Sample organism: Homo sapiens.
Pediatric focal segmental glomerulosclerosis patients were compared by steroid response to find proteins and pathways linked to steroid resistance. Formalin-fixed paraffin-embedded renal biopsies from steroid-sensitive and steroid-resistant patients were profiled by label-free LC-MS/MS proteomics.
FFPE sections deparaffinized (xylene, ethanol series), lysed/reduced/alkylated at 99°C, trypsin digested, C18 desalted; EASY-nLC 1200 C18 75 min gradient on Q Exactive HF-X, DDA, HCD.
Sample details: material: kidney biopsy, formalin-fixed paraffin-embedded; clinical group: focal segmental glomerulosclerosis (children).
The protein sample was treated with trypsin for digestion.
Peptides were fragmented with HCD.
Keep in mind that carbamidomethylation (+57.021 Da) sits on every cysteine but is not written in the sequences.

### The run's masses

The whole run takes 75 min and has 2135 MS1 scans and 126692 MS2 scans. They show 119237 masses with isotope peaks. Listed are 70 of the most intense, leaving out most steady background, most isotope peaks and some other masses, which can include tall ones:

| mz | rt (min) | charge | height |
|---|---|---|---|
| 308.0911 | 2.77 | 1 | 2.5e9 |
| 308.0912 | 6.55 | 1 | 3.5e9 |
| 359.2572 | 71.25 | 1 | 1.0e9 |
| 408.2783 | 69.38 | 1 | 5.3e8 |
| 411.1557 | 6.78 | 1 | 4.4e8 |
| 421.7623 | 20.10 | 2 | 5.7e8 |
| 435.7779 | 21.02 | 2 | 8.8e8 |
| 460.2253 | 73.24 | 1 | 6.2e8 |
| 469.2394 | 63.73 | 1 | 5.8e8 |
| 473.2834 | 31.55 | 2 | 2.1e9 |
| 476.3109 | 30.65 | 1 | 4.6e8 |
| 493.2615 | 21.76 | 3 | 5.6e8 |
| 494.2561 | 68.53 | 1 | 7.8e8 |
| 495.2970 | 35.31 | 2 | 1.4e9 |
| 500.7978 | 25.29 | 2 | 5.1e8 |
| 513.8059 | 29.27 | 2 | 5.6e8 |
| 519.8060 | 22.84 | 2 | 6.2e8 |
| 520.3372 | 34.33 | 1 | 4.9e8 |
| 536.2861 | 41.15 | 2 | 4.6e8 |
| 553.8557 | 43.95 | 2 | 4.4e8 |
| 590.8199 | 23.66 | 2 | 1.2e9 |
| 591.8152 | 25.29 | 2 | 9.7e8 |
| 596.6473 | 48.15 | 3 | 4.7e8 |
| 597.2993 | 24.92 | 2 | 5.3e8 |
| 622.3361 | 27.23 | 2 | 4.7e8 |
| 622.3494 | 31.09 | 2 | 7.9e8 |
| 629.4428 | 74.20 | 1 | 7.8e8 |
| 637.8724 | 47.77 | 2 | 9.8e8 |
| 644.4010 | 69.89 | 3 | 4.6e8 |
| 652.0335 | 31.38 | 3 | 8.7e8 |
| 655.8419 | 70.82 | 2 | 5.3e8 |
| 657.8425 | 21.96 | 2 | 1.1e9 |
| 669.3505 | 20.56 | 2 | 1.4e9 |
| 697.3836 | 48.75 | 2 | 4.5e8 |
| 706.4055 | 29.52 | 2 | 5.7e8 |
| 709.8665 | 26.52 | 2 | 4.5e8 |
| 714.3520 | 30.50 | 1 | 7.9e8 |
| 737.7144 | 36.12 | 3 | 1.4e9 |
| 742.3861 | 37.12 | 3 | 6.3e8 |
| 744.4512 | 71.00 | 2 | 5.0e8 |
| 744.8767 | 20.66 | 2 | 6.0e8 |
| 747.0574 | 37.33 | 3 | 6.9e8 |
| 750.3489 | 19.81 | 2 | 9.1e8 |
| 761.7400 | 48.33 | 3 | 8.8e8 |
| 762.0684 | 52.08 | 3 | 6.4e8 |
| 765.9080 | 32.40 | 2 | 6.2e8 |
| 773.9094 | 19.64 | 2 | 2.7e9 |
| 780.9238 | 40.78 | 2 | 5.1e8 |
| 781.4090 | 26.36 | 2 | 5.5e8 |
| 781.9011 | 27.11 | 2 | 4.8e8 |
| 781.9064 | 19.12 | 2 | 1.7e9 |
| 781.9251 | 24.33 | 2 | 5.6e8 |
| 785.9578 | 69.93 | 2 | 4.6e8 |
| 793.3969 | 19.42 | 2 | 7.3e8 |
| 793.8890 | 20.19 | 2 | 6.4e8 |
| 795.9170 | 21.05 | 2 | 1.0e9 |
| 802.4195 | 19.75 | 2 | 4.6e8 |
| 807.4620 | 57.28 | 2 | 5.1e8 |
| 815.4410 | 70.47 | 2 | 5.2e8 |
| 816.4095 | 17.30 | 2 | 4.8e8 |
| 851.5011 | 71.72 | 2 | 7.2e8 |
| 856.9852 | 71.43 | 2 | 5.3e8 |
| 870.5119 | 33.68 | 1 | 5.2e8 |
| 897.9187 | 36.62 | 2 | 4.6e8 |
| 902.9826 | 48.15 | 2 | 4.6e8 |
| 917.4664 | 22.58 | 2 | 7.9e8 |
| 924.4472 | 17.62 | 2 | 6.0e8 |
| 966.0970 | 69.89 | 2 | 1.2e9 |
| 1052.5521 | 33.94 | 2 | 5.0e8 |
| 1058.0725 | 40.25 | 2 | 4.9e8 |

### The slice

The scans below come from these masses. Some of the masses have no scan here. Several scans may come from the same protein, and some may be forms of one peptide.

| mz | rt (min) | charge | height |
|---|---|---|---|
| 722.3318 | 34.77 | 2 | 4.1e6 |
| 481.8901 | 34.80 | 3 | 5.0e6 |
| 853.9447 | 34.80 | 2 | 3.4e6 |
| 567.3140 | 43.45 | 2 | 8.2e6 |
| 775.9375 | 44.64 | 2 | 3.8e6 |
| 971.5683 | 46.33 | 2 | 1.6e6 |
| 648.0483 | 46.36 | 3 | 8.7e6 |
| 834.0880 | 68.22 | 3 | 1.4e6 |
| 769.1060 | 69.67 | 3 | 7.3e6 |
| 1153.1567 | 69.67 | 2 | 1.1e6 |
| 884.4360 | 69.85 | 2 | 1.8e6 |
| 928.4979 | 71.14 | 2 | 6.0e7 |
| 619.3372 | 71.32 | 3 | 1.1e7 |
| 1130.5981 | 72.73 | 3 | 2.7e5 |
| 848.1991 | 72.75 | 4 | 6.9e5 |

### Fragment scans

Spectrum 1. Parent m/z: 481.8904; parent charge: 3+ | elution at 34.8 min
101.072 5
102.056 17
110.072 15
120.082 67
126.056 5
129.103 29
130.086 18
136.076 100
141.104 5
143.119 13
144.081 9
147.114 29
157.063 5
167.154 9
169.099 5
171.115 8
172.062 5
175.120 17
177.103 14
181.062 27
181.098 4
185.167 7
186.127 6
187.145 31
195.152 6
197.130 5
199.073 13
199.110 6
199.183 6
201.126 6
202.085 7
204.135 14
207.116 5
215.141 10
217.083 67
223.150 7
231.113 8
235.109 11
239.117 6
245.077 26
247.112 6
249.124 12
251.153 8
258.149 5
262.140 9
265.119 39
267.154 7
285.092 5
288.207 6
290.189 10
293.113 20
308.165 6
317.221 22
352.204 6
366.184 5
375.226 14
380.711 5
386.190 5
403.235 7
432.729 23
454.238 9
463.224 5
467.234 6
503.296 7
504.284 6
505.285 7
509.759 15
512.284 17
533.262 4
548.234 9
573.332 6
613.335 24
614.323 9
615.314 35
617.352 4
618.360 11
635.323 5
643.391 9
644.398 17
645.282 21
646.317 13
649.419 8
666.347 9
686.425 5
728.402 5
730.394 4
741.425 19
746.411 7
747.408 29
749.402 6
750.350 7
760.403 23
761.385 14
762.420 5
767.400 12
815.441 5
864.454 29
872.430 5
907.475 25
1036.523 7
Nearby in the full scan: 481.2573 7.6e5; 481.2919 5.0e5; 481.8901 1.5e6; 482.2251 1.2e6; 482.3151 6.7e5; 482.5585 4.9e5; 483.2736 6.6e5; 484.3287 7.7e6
Peak assignments: 147.114: y1, 262.140: y2, 375.226: y3, 512.284: y4, 613.335: y5, 760.403: y6, 380.711: y6++, 907.475: y7, 454.238: y7++, 1036.523: y8, 245.077: b2, 129.103: y1-H2O, 130.086: y1-NH3, 509.759: y8-H2O++, 217.083: a2, 102.056: imm. E, 110.072: imm. H, 120.082: imm. F, 136.076: imm. Y
Call: DEYEFFTHLDK
Confidence in the match: confident

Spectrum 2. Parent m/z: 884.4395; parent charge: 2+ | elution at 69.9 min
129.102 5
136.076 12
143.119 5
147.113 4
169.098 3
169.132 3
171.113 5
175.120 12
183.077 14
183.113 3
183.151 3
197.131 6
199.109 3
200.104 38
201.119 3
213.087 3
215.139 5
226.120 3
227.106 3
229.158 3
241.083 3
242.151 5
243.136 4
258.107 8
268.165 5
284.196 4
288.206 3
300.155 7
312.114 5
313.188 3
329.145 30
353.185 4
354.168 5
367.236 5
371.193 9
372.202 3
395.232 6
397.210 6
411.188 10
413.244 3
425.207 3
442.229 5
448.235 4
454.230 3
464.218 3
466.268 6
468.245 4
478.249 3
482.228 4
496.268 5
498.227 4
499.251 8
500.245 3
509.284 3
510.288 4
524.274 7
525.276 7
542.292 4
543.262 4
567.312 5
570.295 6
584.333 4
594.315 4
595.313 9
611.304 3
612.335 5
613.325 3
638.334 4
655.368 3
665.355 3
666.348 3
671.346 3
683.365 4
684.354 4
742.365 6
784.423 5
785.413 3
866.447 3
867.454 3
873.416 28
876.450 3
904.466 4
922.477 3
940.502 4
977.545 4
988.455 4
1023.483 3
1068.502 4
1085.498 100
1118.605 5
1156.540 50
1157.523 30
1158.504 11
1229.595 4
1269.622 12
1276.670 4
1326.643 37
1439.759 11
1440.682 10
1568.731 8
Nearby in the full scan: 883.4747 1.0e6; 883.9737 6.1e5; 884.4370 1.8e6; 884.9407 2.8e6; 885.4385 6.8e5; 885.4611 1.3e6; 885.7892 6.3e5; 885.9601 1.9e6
Peak assignments: 175.120: y1, 288.206: y2, 448.235: y3, 595.313: y4, 742.365: y5, 873.416: y6, 988.455: y7, 1085.498: y8, 543.262: y8++, 1156.540: y9, 1269.622: y10, 1326.643: y11, 1568.731: y13, 200.104: b2, 329.145: b3, 442.229: b4, 499.251: b5, 612.335: b6, 683.365: b7, 183.077: b2-NH3, 312.114: b3-NH3, 425.207: b4-NH3, 482.228: b5-NH3, 594.315: b6-H2O, 665.355: b7-H2O, 666.348: b7-NH3, 143.119: internal-LG-CO, 169.098: internal-AP, 171.113: internal-LG, 213.087: internal-PD, 215.139: internal-EL-CO, 242.151: internal-GLA, 243.136: internal-EL, 284.196: internal-LGL, 300.155: internal-ELG, 353.185: internal-QEL-H2O, 371.193: internal-QEL, 397.210: internal-LAPD, 413.244: internal-ELGL
Call: AQELGLAPDMFFCLR
Confidence in the match: confident

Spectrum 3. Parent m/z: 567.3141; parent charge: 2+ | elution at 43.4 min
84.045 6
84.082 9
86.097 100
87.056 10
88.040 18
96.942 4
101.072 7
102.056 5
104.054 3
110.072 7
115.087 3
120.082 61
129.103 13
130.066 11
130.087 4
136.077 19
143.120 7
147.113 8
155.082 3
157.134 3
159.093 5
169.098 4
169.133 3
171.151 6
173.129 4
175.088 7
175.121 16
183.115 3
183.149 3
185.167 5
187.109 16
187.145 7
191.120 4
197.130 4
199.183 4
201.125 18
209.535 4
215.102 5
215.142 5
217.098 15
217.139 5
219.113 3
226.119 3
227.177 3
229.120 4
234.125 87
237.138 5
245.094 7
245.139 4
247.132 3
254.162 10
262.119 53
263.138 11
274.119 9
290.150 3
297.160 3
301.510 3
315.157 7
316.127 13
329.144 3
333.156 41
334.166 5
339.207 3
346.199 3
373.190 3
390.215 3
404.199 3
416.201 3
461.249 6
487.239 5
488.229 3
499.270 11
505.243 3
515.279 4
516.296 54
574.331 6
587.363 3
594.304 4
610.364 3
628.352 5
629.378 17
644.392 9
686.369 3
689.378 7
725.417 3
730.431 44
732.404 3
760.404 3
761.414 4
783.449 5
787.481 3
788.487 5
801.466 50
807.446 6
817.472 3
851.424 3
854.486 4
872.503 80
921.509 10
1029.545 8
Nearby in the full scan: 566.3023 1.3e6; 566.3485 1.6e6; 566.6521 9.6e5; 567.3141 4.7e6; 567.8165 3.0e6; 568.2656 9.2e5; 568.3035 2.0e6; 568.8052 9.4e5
Peak assignments: 263.138: y2, 516.296: y4, 629.378: y5, 730.431: y6, 801.466: y7, 872.503: y8, 262.119: b2, 333.156: b3, 404.199: b4, 505.243: b5, 499.270: y4-NH3, 783.449: y7-H2O, 854.486: y8-H2O, 245.094: b2-NH3, 316.127: b3-NH3, 487.239: b5-H2O, 87.056: a1, 234.125: a2, 187.145: internal-TI-CO, 191.120: internal-FA-CO, 197.130: internal-TI-H2O, 215.142: internal-TI, 219.113: internal-FA, 254.162: internal-PR, 290.150: internal-FAA, 86.097: imm. L/I, 120.082: imm. F
Call: NFAATIPRPF
Confidence in the match: confident

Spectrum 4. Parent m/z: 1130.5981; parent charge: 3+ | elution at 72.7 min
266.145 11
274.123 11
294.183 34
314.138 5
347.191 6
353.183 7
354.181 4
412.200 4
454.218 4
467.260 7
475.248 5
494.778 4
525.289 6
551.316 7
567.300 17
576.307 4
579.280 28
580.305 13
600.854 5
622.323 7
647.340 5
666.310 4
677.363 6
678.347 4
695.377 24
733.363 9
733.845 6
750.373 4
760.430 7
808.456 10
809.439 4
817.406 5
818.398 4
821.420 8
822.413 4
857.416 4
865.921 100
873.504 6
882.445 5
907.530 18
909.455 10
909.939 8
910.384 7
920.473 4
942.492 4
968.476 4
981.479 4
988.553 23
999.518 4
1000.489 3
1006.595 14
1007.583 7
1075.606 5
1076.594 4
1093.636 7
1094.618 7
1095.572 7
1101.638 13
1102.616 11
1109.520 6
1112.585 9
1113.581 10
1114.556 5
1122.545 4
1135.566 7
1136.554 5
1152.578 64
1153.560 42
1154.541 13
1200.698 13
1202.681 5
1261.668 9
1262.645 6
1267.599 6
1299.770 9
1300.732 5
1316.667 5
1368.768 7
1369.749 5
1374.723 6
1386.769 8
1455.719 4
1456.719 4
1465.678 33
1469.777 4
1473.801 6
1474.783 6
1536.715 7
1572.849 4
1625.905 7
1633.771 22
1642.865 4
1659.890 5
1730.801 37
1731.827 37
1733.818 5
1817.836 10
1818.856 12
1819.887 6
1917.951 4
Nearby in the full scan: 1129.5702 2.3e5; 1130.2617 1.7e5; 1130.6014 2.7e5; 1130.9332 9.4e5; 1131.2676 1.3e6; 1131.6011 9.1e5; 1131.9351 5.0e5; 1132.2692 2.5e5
Peak assignments: 347.191: y3, 475.248: y4, 622.323: y5, 750.373: y6, 821.420: y7, 968.476: y8, 1152.578: y10, 1267.599: y11, 1465.678: y13, 733.363: y13++, 1536.715: y14, 1633.771: y15, 817.406: y15++, 865.921: y16++, 1817.836: y17, 909.455: y17++, 1122.545: y21++, 274.123: b2, 567.300: b5, 920.473: b9, 1261.668: b12, 1374.723: b13, 1473.801: b14, 1659.890: b16, 857.416: y16-NH3++, 999.518: y19-H2O++, 1262.645: y24-NH3++, 1642.865: b16-NH3, 294.183: internal-PPV, 353.183: internal-SPPA, 467.260: internal-PGQAL
Call: LCPPVPGQALLDLVVSPPAPTDPSFAQFQAEK
Confidence in the match: confident

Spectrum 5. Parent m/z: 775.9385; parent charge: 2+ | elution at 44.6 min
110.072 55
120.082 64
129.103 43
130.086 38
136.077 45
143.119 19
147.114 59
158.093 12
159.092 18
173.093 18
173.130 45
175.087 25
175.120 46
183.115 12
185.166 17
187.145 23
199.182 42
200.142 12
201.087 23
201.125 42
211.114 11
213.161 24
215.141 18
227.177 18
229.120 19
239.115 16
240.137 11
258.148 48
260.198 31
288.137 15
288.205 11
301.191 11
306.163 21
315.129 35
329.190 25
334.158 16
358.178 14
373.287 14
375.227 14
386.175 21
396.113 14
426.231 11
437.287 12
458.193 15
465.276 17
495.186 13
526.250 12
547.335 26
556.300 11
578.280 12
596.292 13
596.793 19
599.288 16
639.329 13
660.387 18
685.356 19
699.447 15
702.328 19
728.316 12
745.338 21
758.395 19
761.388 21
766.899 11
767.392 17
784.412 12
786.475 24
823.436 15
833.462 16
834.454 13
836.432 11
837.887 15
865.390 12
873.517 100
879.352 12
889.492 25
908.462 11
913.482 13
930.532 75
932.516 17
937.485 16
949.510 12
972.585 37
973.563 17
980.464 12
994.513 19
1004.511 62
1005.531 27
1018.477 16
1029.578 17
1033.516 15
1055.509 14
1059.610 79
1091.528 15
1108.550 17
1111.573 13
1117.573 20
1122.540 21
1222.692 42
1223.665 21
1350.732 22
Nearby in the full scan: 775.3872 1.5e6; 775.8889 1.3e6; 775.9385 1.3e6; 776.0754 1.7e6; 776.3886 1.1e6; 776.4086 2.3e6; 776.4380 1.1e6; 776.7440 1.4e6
Peak assignments: 175.120: y1, 288.205: y2, 699.447: y6, 786.475: y7, 873.517: y8, 972.585: y9, 1059.610: y10, 1222.692: y11, 1350.732: y13, 201.125: b2, 258.148: b3, 158.093: y1-NH3, 183.115: b2-H2O, 240.137: b3-H2O, 1004.511: b11-H2O, 173.130: a2, 136.077: imm. Y
Call: SLGAYSVSSGIQLIR
Confidence in the match: confident

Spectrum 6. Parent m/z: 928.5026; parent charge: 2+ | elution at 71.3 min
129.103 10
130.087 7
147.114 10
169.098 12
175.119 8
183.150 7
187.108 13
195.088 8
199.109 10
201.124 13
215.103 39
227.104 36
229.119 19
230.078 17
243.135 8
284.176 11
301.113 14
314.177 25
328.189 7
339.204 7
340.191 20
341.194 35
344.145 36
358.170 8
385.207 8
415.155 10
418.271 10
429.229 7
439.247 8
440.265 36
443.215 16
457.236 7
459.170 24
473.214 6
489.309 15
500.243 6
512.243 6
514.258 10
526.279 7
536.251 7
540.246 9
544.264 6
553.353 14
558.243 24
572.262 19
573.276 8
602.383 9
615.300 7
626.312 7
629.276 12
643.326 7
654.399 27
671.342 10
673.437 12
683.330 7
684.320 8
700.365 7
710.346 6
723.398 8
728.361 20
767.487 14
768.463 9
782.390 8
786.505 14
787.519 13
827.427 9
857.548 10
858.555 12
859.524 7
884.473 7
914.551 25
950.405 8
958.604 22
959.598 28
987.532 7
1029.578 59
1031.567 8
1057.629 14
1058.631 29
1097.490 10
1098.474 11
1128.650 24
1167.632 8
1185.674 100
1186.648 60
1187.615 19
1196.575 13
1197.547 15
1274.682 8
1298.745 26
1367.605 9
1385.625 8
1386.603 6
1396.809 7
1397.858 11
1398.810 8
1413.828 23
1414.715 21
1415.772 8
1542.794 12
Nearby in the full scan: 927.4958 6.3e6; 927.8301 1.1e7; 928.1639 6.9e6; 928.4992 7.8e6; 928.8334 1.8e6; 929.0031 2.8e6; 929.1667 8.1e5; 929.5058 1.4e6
Peak assignments: 147.114: y1, 284.176: y2, 341.194: y3, 440.265: y4, 553.353: y5, 654.399: y6, 767.487: y7, 914.551: y8, 1029.578: y9, 1128.650: y10, 1185.674: y11, 1298.745: y12, 215.103: b2, 314.177: b3, 443.215: b4, 558.243: b5, 671.342: b6, 728.361: b7, 827.427: b8, 129.103: y1-H2O, 130.087: y1-NH3, 710.346: b7-H2O, 187.108: a2, 344.145: internal-DVE, 385.207: internal-DLGV
Call: VDVEDLGVDFLTIVGHK
Confidence in the match: confident
Probable co-eluting peptide: NDANPETHAFVTSPEIVTALAIAGTLK [z=3] - 230.078: b2, 418.271: y4, 489.309: y5, 857.548: y9, 950.405: b9, 958.604: y10

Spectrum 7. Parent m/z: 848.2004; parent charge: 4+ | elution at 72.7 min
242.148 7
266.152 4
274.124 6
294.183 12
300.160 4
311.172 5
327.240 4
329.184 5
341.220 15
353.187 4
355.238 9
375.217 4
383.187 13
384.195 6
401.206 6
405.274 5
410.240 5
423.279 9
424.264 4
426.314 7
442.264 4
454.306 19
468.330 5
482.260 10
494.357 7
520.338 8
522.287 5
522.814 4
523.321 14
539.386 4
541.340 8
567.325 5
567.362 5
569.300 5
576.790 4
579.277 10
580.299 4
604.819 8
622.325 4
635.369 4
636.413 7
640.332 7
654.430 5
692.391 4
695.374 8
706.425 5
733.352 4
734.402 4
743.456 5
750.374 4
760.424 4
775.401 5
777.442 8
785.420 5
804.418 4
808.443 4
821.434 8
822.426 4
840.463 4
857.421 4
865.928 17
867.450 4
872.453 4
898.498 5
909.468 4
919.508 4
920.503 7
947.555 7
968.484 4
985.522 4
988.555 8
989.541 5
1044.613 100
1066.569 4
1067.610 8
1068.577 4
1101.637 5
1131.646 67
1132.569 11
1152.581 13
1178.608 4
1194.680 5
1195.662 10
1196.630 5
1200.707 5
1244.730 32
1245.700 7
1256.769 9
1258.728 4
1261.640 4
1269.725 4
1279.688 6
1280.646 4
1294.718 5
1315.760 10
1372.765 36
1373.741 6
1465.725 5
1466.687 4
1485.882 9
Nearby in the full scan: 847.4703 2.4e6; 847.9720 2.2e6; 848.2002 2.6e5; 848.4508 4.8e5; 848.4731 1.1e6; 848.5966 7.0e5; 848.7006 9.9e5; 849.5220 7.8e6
The same neutral mass as scan 4, in a different charge state and at about the same time. The peaks in common include that scan's b2, b12, y5, y6, y8, y10, y13++ and y16++.
Peak assignments: 622.325: y5, 750.374: y6, 968.484: y8, 1152.581: y10, 576.790: y10++, 733.352: y13++, 865.928: y16++, 274.124: b2, 1261.640: b12, 329.184: y3-H2O, 857.421: y16-NH3++
Call: LCPPVPGQALLDLVVSPPAPTDPSFAQFQAEK
Confidence in the match: fairly confident

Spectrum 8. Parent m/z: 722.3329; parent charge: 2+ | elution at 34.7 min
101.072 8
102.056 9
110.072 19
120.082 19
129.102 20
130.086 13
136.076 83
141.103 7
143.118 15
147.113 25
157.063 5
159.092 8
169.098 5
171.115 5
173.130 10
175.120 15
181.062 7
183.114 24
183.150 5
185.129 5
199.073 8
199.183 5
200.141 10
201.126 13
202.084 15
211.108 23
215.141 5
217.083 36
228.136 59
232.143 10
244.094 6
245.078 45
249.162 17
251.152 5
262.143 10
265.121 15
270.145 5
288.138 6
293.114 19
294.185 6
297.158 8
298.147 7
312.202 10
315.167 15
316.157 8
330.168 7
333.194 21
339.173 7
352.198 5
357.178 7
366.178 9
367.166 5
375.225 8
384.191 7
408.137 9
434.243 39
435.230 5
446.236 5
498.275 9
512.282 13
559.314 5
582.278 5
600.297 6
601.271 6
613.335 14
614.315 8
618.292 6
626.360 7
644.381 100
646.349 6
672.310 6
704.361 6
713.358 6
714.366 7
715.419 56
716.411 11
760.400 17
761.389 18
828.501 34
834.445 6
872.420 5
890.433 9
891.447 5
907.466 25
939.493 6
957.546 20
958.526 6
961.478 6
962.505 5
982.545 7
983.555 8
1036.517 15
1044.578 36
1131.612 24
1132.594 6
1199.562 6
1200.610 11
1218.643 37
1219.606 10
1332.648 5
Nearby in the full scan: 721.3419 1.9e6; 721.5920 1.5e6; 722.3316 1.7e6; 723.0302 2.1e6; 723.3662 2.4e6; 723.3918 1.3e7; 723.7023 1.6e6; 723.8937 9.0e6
The same neutral mass as scan 1, in a different charge state and at about the same time. The peaks in common include scan 1's y1, y2, y3, y4, y5, y6, y7 and y8.
Peak assignments: 147.113: y1, 262.143: y2, 375.225: y3, 512.282: y4, 613.335: y5, 760.400: y6, 907.466: y7, 1036.517: y8, 1199.562: y9, 600.297: y9++, 245.078: b2, 408.137: b3, 129.102: y1-H2O, 130.086: y1-NH3, 890.433: y7-NH3, 217.083: a2, 352.198: internal-THL, 366.178: internal-HLD, 102.056: imm. E, 110.072: imm. H, 120.082: imm. F, 136.076: imm. Y
Call: DEYEFFTHLDK
Confidence in the match: confident

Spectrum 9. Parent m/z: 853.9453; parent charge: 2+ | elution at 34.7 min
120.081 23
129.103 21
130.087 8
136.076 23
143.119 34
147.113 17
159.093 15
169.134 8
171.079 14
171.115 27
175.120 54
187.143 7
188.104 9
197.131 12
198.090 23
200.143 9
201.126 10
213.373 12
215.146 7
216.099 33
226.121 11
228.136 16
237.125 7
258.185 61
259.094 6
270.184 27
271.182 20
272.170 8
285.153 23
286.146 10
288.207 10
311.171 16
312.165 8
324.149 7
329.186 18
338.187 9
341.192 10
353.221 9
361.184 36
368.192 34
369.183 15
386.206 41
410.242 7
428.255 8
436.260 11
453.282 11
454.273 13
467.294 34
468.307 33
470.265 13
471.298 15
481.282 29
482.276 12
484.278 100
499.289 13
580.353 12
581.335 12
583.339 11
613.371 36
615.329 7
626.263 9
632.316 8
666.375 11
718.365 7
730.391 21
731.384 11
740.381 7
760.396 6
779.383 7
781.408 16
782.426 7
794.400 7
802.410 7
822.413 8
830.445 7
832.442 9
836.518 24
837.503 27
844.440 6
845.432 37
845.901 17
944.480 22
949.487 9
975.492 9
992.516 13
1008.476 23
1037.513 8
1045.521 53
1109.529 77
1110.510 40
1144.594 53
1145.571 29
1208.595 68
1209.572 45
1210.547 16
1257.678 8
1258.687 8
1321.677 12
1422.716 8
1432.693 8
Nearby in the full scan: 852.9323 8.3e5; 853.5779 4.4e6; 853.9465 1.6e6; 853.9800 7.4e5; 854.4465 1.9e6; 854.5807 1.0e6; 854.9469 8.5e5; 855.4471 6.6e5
Peak assignments: 147.113: y1, 484.278: y4, 583.339: y5, 730.391: y6, 1008.476: y8, 1109.529: y9, 1208.595: y10, 1321.677: y11, 1422.716: y12, 171.115: b2, 285.153: b3, 386.206: b4, 499.289: b5, 129.103: y1-H2O, 130.087: y1-NH3, 781.408: y7-CH4SO, 944.480: y8-CH4SO, 1045.521: y9-CH4SO, 1144.594: y10-CH4SO, 1257.678: y11-CH4SO, 368.192: b4-H2O, 369.183: b4-NH3, 481.282: b5-H2O, 580.353: b6-H2O, 581.335: b6-NH3, 143.119: a2, 471.298: a5, 845.432: precursor-NH3++, 311.171: internal-INT-H2O, 329.186: internal-INT, 428.255: internal-NTLV, 136.076: imm. Y, 1258.687: y11-CH4SO isotope
Call: GINTLVTYDM(ox)VPE(me)PK
Confidence in the match: doubtful
Other contenders: GINTLVTYDM(ox)VPEPK(me) [doubtful]
The peaks do not settle the modification site.

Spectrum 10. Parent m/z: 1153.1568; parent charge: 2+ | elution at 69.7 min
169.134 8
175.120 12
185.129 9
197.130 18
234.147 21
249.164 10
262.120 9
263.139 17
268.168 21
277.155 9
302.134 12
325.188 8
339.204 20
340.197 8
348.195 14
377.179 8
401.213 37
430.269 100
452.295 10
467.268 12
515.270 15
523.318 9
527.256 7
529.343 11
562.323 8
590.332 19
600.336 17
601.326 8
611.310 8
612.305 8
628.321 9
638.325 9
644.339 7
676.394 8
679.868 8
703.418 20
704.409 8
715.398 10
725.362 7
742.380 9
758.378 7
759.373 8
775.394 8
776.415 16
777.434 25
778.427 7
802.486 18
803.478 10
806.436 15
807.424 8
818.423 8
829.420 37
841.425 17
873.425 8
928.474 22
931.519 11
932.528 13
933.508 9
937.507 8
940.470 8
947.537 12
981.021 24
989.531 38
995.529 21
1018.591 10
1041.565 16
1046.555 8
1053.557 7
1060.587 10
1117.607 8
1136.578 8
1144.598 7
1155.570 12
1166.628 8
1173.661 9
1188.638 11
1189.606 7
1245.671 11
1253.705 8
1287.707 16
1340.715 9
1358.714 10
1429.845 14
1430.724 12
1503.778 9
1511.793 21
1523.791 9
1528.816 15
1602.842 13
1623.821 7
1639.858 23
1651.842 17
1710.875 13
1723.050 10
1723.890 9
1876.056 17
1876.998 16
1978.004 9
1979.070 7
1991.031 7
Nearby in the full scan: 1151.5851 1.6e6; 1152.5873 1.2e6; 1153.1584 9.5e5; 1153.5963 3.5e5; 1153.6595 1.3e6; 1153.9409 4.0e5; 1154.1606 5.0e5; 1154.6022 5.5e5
Peak assignments: 234.147: y2, 430.269: y4, 529.343: y5, 676.394: y6, 1018.591: y10, 1503.778: y14, 1602.842: y15, 590.332: b5, 703.418: b6, 802.486: b7, 931.519: b8, 1060.587: b9, 1188.638: b10, 1287.707: b11, 644.339: b11++, 1358.714: b12, 679.868: b12++, 715.398: b13++, 1528.816: b14, 1876.056: b17, 1340.715: b12-H2O, 1511.793: b14-NH3, 806.436: b15-H2O++, 348.195: internal-VTF, 932.528: b8 isotope
Call: LPLEHLVEEQVAAVTFVPVSK
Confidence in the match: confident

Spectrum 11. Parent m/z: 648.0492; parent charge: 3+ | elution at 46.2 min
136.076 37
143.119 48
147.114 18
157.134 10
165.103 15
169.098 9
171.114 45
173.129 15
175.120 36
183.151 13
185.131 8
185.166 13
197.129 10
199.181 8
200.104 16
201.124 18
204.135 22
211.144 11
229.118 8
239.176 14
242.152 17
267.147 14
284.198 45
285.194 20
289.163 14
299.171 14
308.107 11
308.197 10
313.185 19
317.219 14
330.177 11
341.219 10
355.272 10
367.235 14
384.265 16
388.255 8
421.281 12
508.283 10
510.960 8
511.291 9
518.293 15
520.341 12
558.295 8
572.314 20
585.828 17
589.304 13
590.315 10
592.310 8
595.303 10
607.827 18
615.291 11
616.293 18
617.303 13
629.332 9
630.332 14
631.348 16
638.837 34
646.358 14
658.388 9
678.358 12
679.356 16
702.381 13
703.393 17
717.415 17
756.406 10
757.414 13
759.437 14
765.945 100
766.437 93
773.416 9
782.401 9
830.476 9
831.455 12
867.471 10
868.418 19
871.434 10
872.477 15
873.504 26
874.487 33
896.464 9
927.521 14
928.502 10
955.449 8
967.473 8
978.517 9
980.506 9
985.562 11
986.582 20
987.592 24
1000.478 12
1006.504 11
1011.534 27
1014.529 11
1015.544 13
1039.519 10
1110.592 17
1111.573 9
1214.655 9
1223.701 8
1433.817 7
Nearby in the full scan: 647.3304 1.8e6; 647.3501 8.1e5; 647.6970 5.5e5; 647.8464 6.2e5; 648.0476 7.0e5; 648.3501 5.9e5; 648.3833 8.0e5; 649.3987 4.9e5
Peak assignments: 147.114: y1, 204.135: y2, 317.219: y3, 388.255: y4, 658.388: y7, 773.416: y8, 1011.534: y10, 1110.592: y11, 1433.817: y14, 717.415: y14++, 765.945: y15++, 171.114: b2, 242.152: b3, 299.171: b4, 757.414: y15-NH3++, 143.119: a2, 200.104: internal-AAG, 308.197: internal-LPP, 421.281: internal-LPPI
Call: VAAGLPPILVHTDAAQALGK
Confidence in the match: confident

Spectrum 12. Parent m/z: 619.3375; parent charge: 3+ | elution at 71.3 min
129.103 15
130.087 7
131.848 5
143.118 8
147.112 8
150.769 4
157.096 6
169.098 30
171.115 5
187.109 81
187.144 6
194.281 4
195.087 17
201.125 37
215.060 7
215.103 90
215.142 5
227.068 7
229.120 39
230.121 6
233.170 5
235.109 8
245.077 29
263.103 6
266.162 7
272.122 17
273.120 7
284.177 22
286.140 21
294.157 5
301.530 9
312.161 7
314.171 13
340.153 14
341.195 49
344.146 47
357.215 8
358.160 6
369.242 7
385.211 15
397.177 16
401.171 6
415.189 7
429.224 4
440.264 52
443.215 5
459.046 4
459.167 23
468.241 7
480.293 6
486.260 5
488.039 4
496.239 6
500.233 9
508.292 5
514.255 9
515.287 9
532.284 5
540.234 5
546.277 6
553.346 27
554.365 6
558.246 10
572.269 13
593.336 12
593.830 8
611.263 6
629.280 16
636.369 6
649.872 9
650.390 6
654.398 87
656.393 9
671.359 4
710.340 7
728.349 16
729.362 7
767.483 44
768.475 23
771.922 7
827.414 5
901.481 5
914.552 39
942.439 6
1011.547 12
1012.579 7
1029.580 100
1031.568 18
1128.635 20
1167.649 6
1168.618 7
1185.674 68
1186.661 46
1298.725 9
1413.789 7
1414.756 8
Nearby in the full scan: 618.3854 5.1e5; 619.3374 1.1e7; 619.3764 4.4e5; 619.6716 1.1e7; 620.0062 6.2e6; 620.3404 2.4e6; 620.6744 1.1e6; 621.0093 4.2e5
The same neutral mass as scan 6, in a different charge state and at about the same time. Shared peaks include scan 6's y5, y6, y7, y8, y9, y10, y11 and y12.
Peak assignments: 147.112: y1, 284.177: y2, 341.195: y3, 440.264: y4, 553.346: y5, 654.398: y6, 767.483: y7, 914.552: y8, 1029.580: y9, 515.287: y9++, 1128.635: y10, 1185.674: y11, 593.336: y11++, 1298.725: y12, 649.872: y12++, 1413.789: y13, 771.922: y14++, 215.103: b2, 314.171: b3, 443.215: b4, 558.246: b5, 728.349: b7, 827.414: b8, 942.439: b9, 129.103: y1-H2O, 130.087: y1-NH3, 266.162: y2-H2O, 1011.547: y9-H2O, 1167.649: y11-H2O, 1168.618: y11-NH3, 540.234: b5-H2O, 710.340: b7-H2O, 187.109: a2, 143.118: internal-LG-CO, 157.096: internal-GV, 171.115: internal-LG, 195.087: internal-GH, 201.125: internal-VE-CO, 227.068: internal-ED-H2O, 229.120: internal-VE, 235.109: internal-DF-CO, 245.077: internal-ED, 263.103: internal-DF, 286.140: internal-DLG, 294.157: internal-VGH, 340.153: internal-EDL-H2O, 344.146: internal-DVE, 358.160: internal-EDL, 385.211: internal-DLGV
Call: VDVEDLGVDFLTIVGHK
Confidence in the match: confident

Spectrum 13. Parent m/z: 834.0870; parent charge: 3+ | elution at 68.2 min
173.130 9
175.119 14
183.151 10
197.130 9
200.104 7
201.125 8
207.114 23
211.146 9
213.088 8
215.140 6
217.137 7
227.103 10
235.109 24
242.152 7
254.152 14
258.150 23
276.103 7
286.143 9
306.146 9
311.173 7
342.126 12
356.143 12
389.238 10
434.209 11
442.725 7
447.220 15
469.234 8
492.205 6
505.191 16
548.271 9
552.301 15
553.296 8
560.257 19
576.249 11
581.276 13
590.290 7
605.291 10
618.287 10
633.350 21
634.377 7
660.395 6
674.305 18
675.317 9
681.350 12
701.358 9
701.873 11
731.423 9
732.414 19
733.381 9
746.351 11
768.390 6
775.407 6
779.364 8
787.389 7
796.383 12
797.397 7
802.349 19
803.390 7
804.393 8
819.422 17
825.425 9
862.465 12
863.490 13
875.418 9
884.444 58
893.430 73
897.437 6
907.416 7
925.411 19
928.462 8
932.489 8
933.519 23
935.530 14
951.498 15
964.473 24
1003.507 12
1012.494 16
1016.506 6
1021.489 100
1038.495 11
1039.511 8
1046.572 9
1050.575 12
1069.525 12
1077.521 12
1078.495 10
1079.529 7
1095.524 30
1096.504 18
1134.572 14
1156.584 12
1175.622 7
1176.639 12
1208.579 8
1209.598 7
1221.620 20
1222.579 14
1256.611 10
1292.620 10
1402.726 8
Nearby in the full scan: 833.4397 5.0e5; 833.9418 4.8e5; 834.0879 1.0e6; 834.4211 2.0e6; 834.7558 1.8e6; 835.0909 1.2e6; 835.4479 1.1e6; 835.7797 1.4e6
Peak assignments: 389.238: y3, 552.301: y4, 681.350: y5, 796.383: y6, 893.430: y7, 447.220: y7++, 964.473: y8, 1021.489: y9, 1134.572: y10, 1221.620: y11, 235.109: b2, 306.146: b3, 434.209: b4, 581.276: b5, 925.411: b8, 1038.495: b9, 1095.524: b10, 258.150: y2-H2O, 779.364: y6-NH3, 875.418: y7-H2O, 951.498: y18-H2O++, 907.416: b8-H2O, 1077.521: b10-H2O, 1078.495: b10-NH3, 207.114: a2, 242.152: internal-GLA
Call: SFAQFSQEIGLASLGAPDEYIEK
Confidence in the match: confident

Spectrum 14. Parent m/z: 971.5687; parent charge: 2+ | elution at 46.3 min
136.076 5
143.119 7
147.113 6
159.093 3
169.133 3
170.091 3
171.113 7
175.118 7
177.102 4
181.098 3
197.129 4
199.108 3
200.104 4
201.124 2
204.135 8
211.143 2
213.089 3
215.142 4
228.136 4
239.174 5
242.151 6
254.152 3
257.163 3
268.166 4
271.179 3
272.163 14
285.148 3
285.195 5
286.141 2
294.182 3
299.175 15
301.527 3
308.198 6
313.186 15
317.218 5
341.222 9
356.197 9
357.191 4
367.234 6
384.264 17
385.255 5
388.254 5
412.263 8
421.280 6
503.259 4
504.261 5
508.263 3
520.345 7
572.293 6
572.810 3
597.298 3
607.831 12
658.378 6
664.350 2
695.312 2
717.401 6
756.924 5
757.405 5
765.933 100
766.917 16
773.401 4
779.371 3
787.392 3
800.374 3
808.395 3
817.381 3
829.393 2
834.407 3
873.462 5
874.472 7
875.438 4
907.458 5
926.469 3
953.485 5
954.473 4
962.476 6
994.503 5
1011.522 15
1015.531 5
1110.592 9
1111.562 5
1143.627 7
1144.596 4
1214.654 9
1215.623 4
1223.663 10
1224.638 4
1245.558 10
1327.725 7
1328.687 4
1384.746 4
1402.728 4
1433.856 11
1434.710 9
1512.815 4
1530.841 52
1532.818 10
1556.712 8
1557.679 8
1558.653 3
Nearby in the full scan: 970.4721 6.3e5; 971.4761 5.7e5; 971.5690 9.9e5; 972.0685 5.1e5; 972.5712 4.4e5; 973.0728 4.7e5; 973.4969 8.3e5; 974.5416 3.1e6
The same neutral mass as scan 11, in a different charge state and at about the same time. Recurring here: that scan's y3, y4, y7, y8, y10, y11, y14++ and y15++.
Peak assignments: 147.113: y1, 204.135: y2, 317.218: y3, 388.254: y4, 658.378: y7, 773.401: y8, 874.472: y9, 1011.522: y10, 1110.592: y11, 1223.663: y12, 717.401: y14++, 1530.841: y15, 765.933: y15++, 171.113: b2, 242.151: b3, 299.175: b4, 412.263: b5, 994.503: y10-NH3, 756.924: y15-H2O++, 143.119: a2, 200.104: internal-AQ, 211.143: internal-LP, 268.166: internal-GLP, 308.198: internal-LPP, 313.186: internal-QAL, 421.280: internal-LPPI, 520.345: internal-PPILV
Call: VAAGLPPILVHTDAAQALGK
Confidence in the match: confident

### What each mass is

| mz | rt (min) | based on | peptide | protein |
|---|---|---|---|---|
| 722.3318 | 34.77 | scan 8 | DEYEFFTHLDK | PAH |
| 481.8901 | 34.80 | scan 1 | DEYEFFTHLDK | PAH |
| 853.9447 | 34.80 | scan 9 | GINTLVTYDM(ox)VPE(me)PK (only a guess) | COX5A, if the peptide is right |
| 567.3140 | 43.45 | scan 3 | NFAATIPRPF | PAH |
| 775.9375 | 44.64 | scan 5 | SLGAYSVSSGIQLIR | GPT |
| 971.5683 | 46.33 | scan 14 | VAAGLPPILVHTDAAQALGK | SCLY |
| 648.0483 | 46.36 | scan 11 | VAAGLPPILVHTDAAQALGK | SCLY |
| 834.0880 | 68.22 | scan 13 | SFAQFSQEIGLASLGAPDEYIEK | PAH |
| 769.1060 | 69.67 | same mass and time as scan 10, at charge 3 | LPLEHLVEEQVAAVTFVPVSK | SCLY |
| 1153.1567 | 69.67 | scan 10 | LPLEHLVEEQVAAVTFVPVSK | SCLY |
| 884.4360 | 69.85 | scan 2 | AQELGLAPDMFFCLR | GPT |
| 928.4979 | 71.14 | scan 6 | VDVEDLGVDFLTIVGHK | SCLY |
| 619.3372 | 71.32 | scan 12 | VDVEDLGVDFLTIVGHK | SCLY |
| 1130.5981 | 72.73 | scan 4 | LCPPVPGQALLDLVVSPPAPTDPSFAQFQAEK | GPT |
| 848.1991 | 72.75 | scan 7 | LCPPVPGQALLDLVVSPPAPTDPSFAQFQAEK | GPT |

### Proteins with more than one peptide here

- Scans 1, 3, 8 and 13: 3 peptides of Phenylalanine-4-hydroxylase (PAH, P00439). These scans cover residues 75-85, 298-320 and 401-410 of its 452 residues.
- Scans 2, 4, 5 and 7: 3 peptides of Alanine aminotransferase 1 (GPT, P24298). These scans cover residues 119-133, 348-379 and 428-442 of its 496 residues.
- Scans 6, 10, 11, 12 and 14: 3 peptides of Selenocysteine lyase (SCLY, Q96I15). These scans cover residues 150-170, 221-240 and 243-259 of its 445 residues.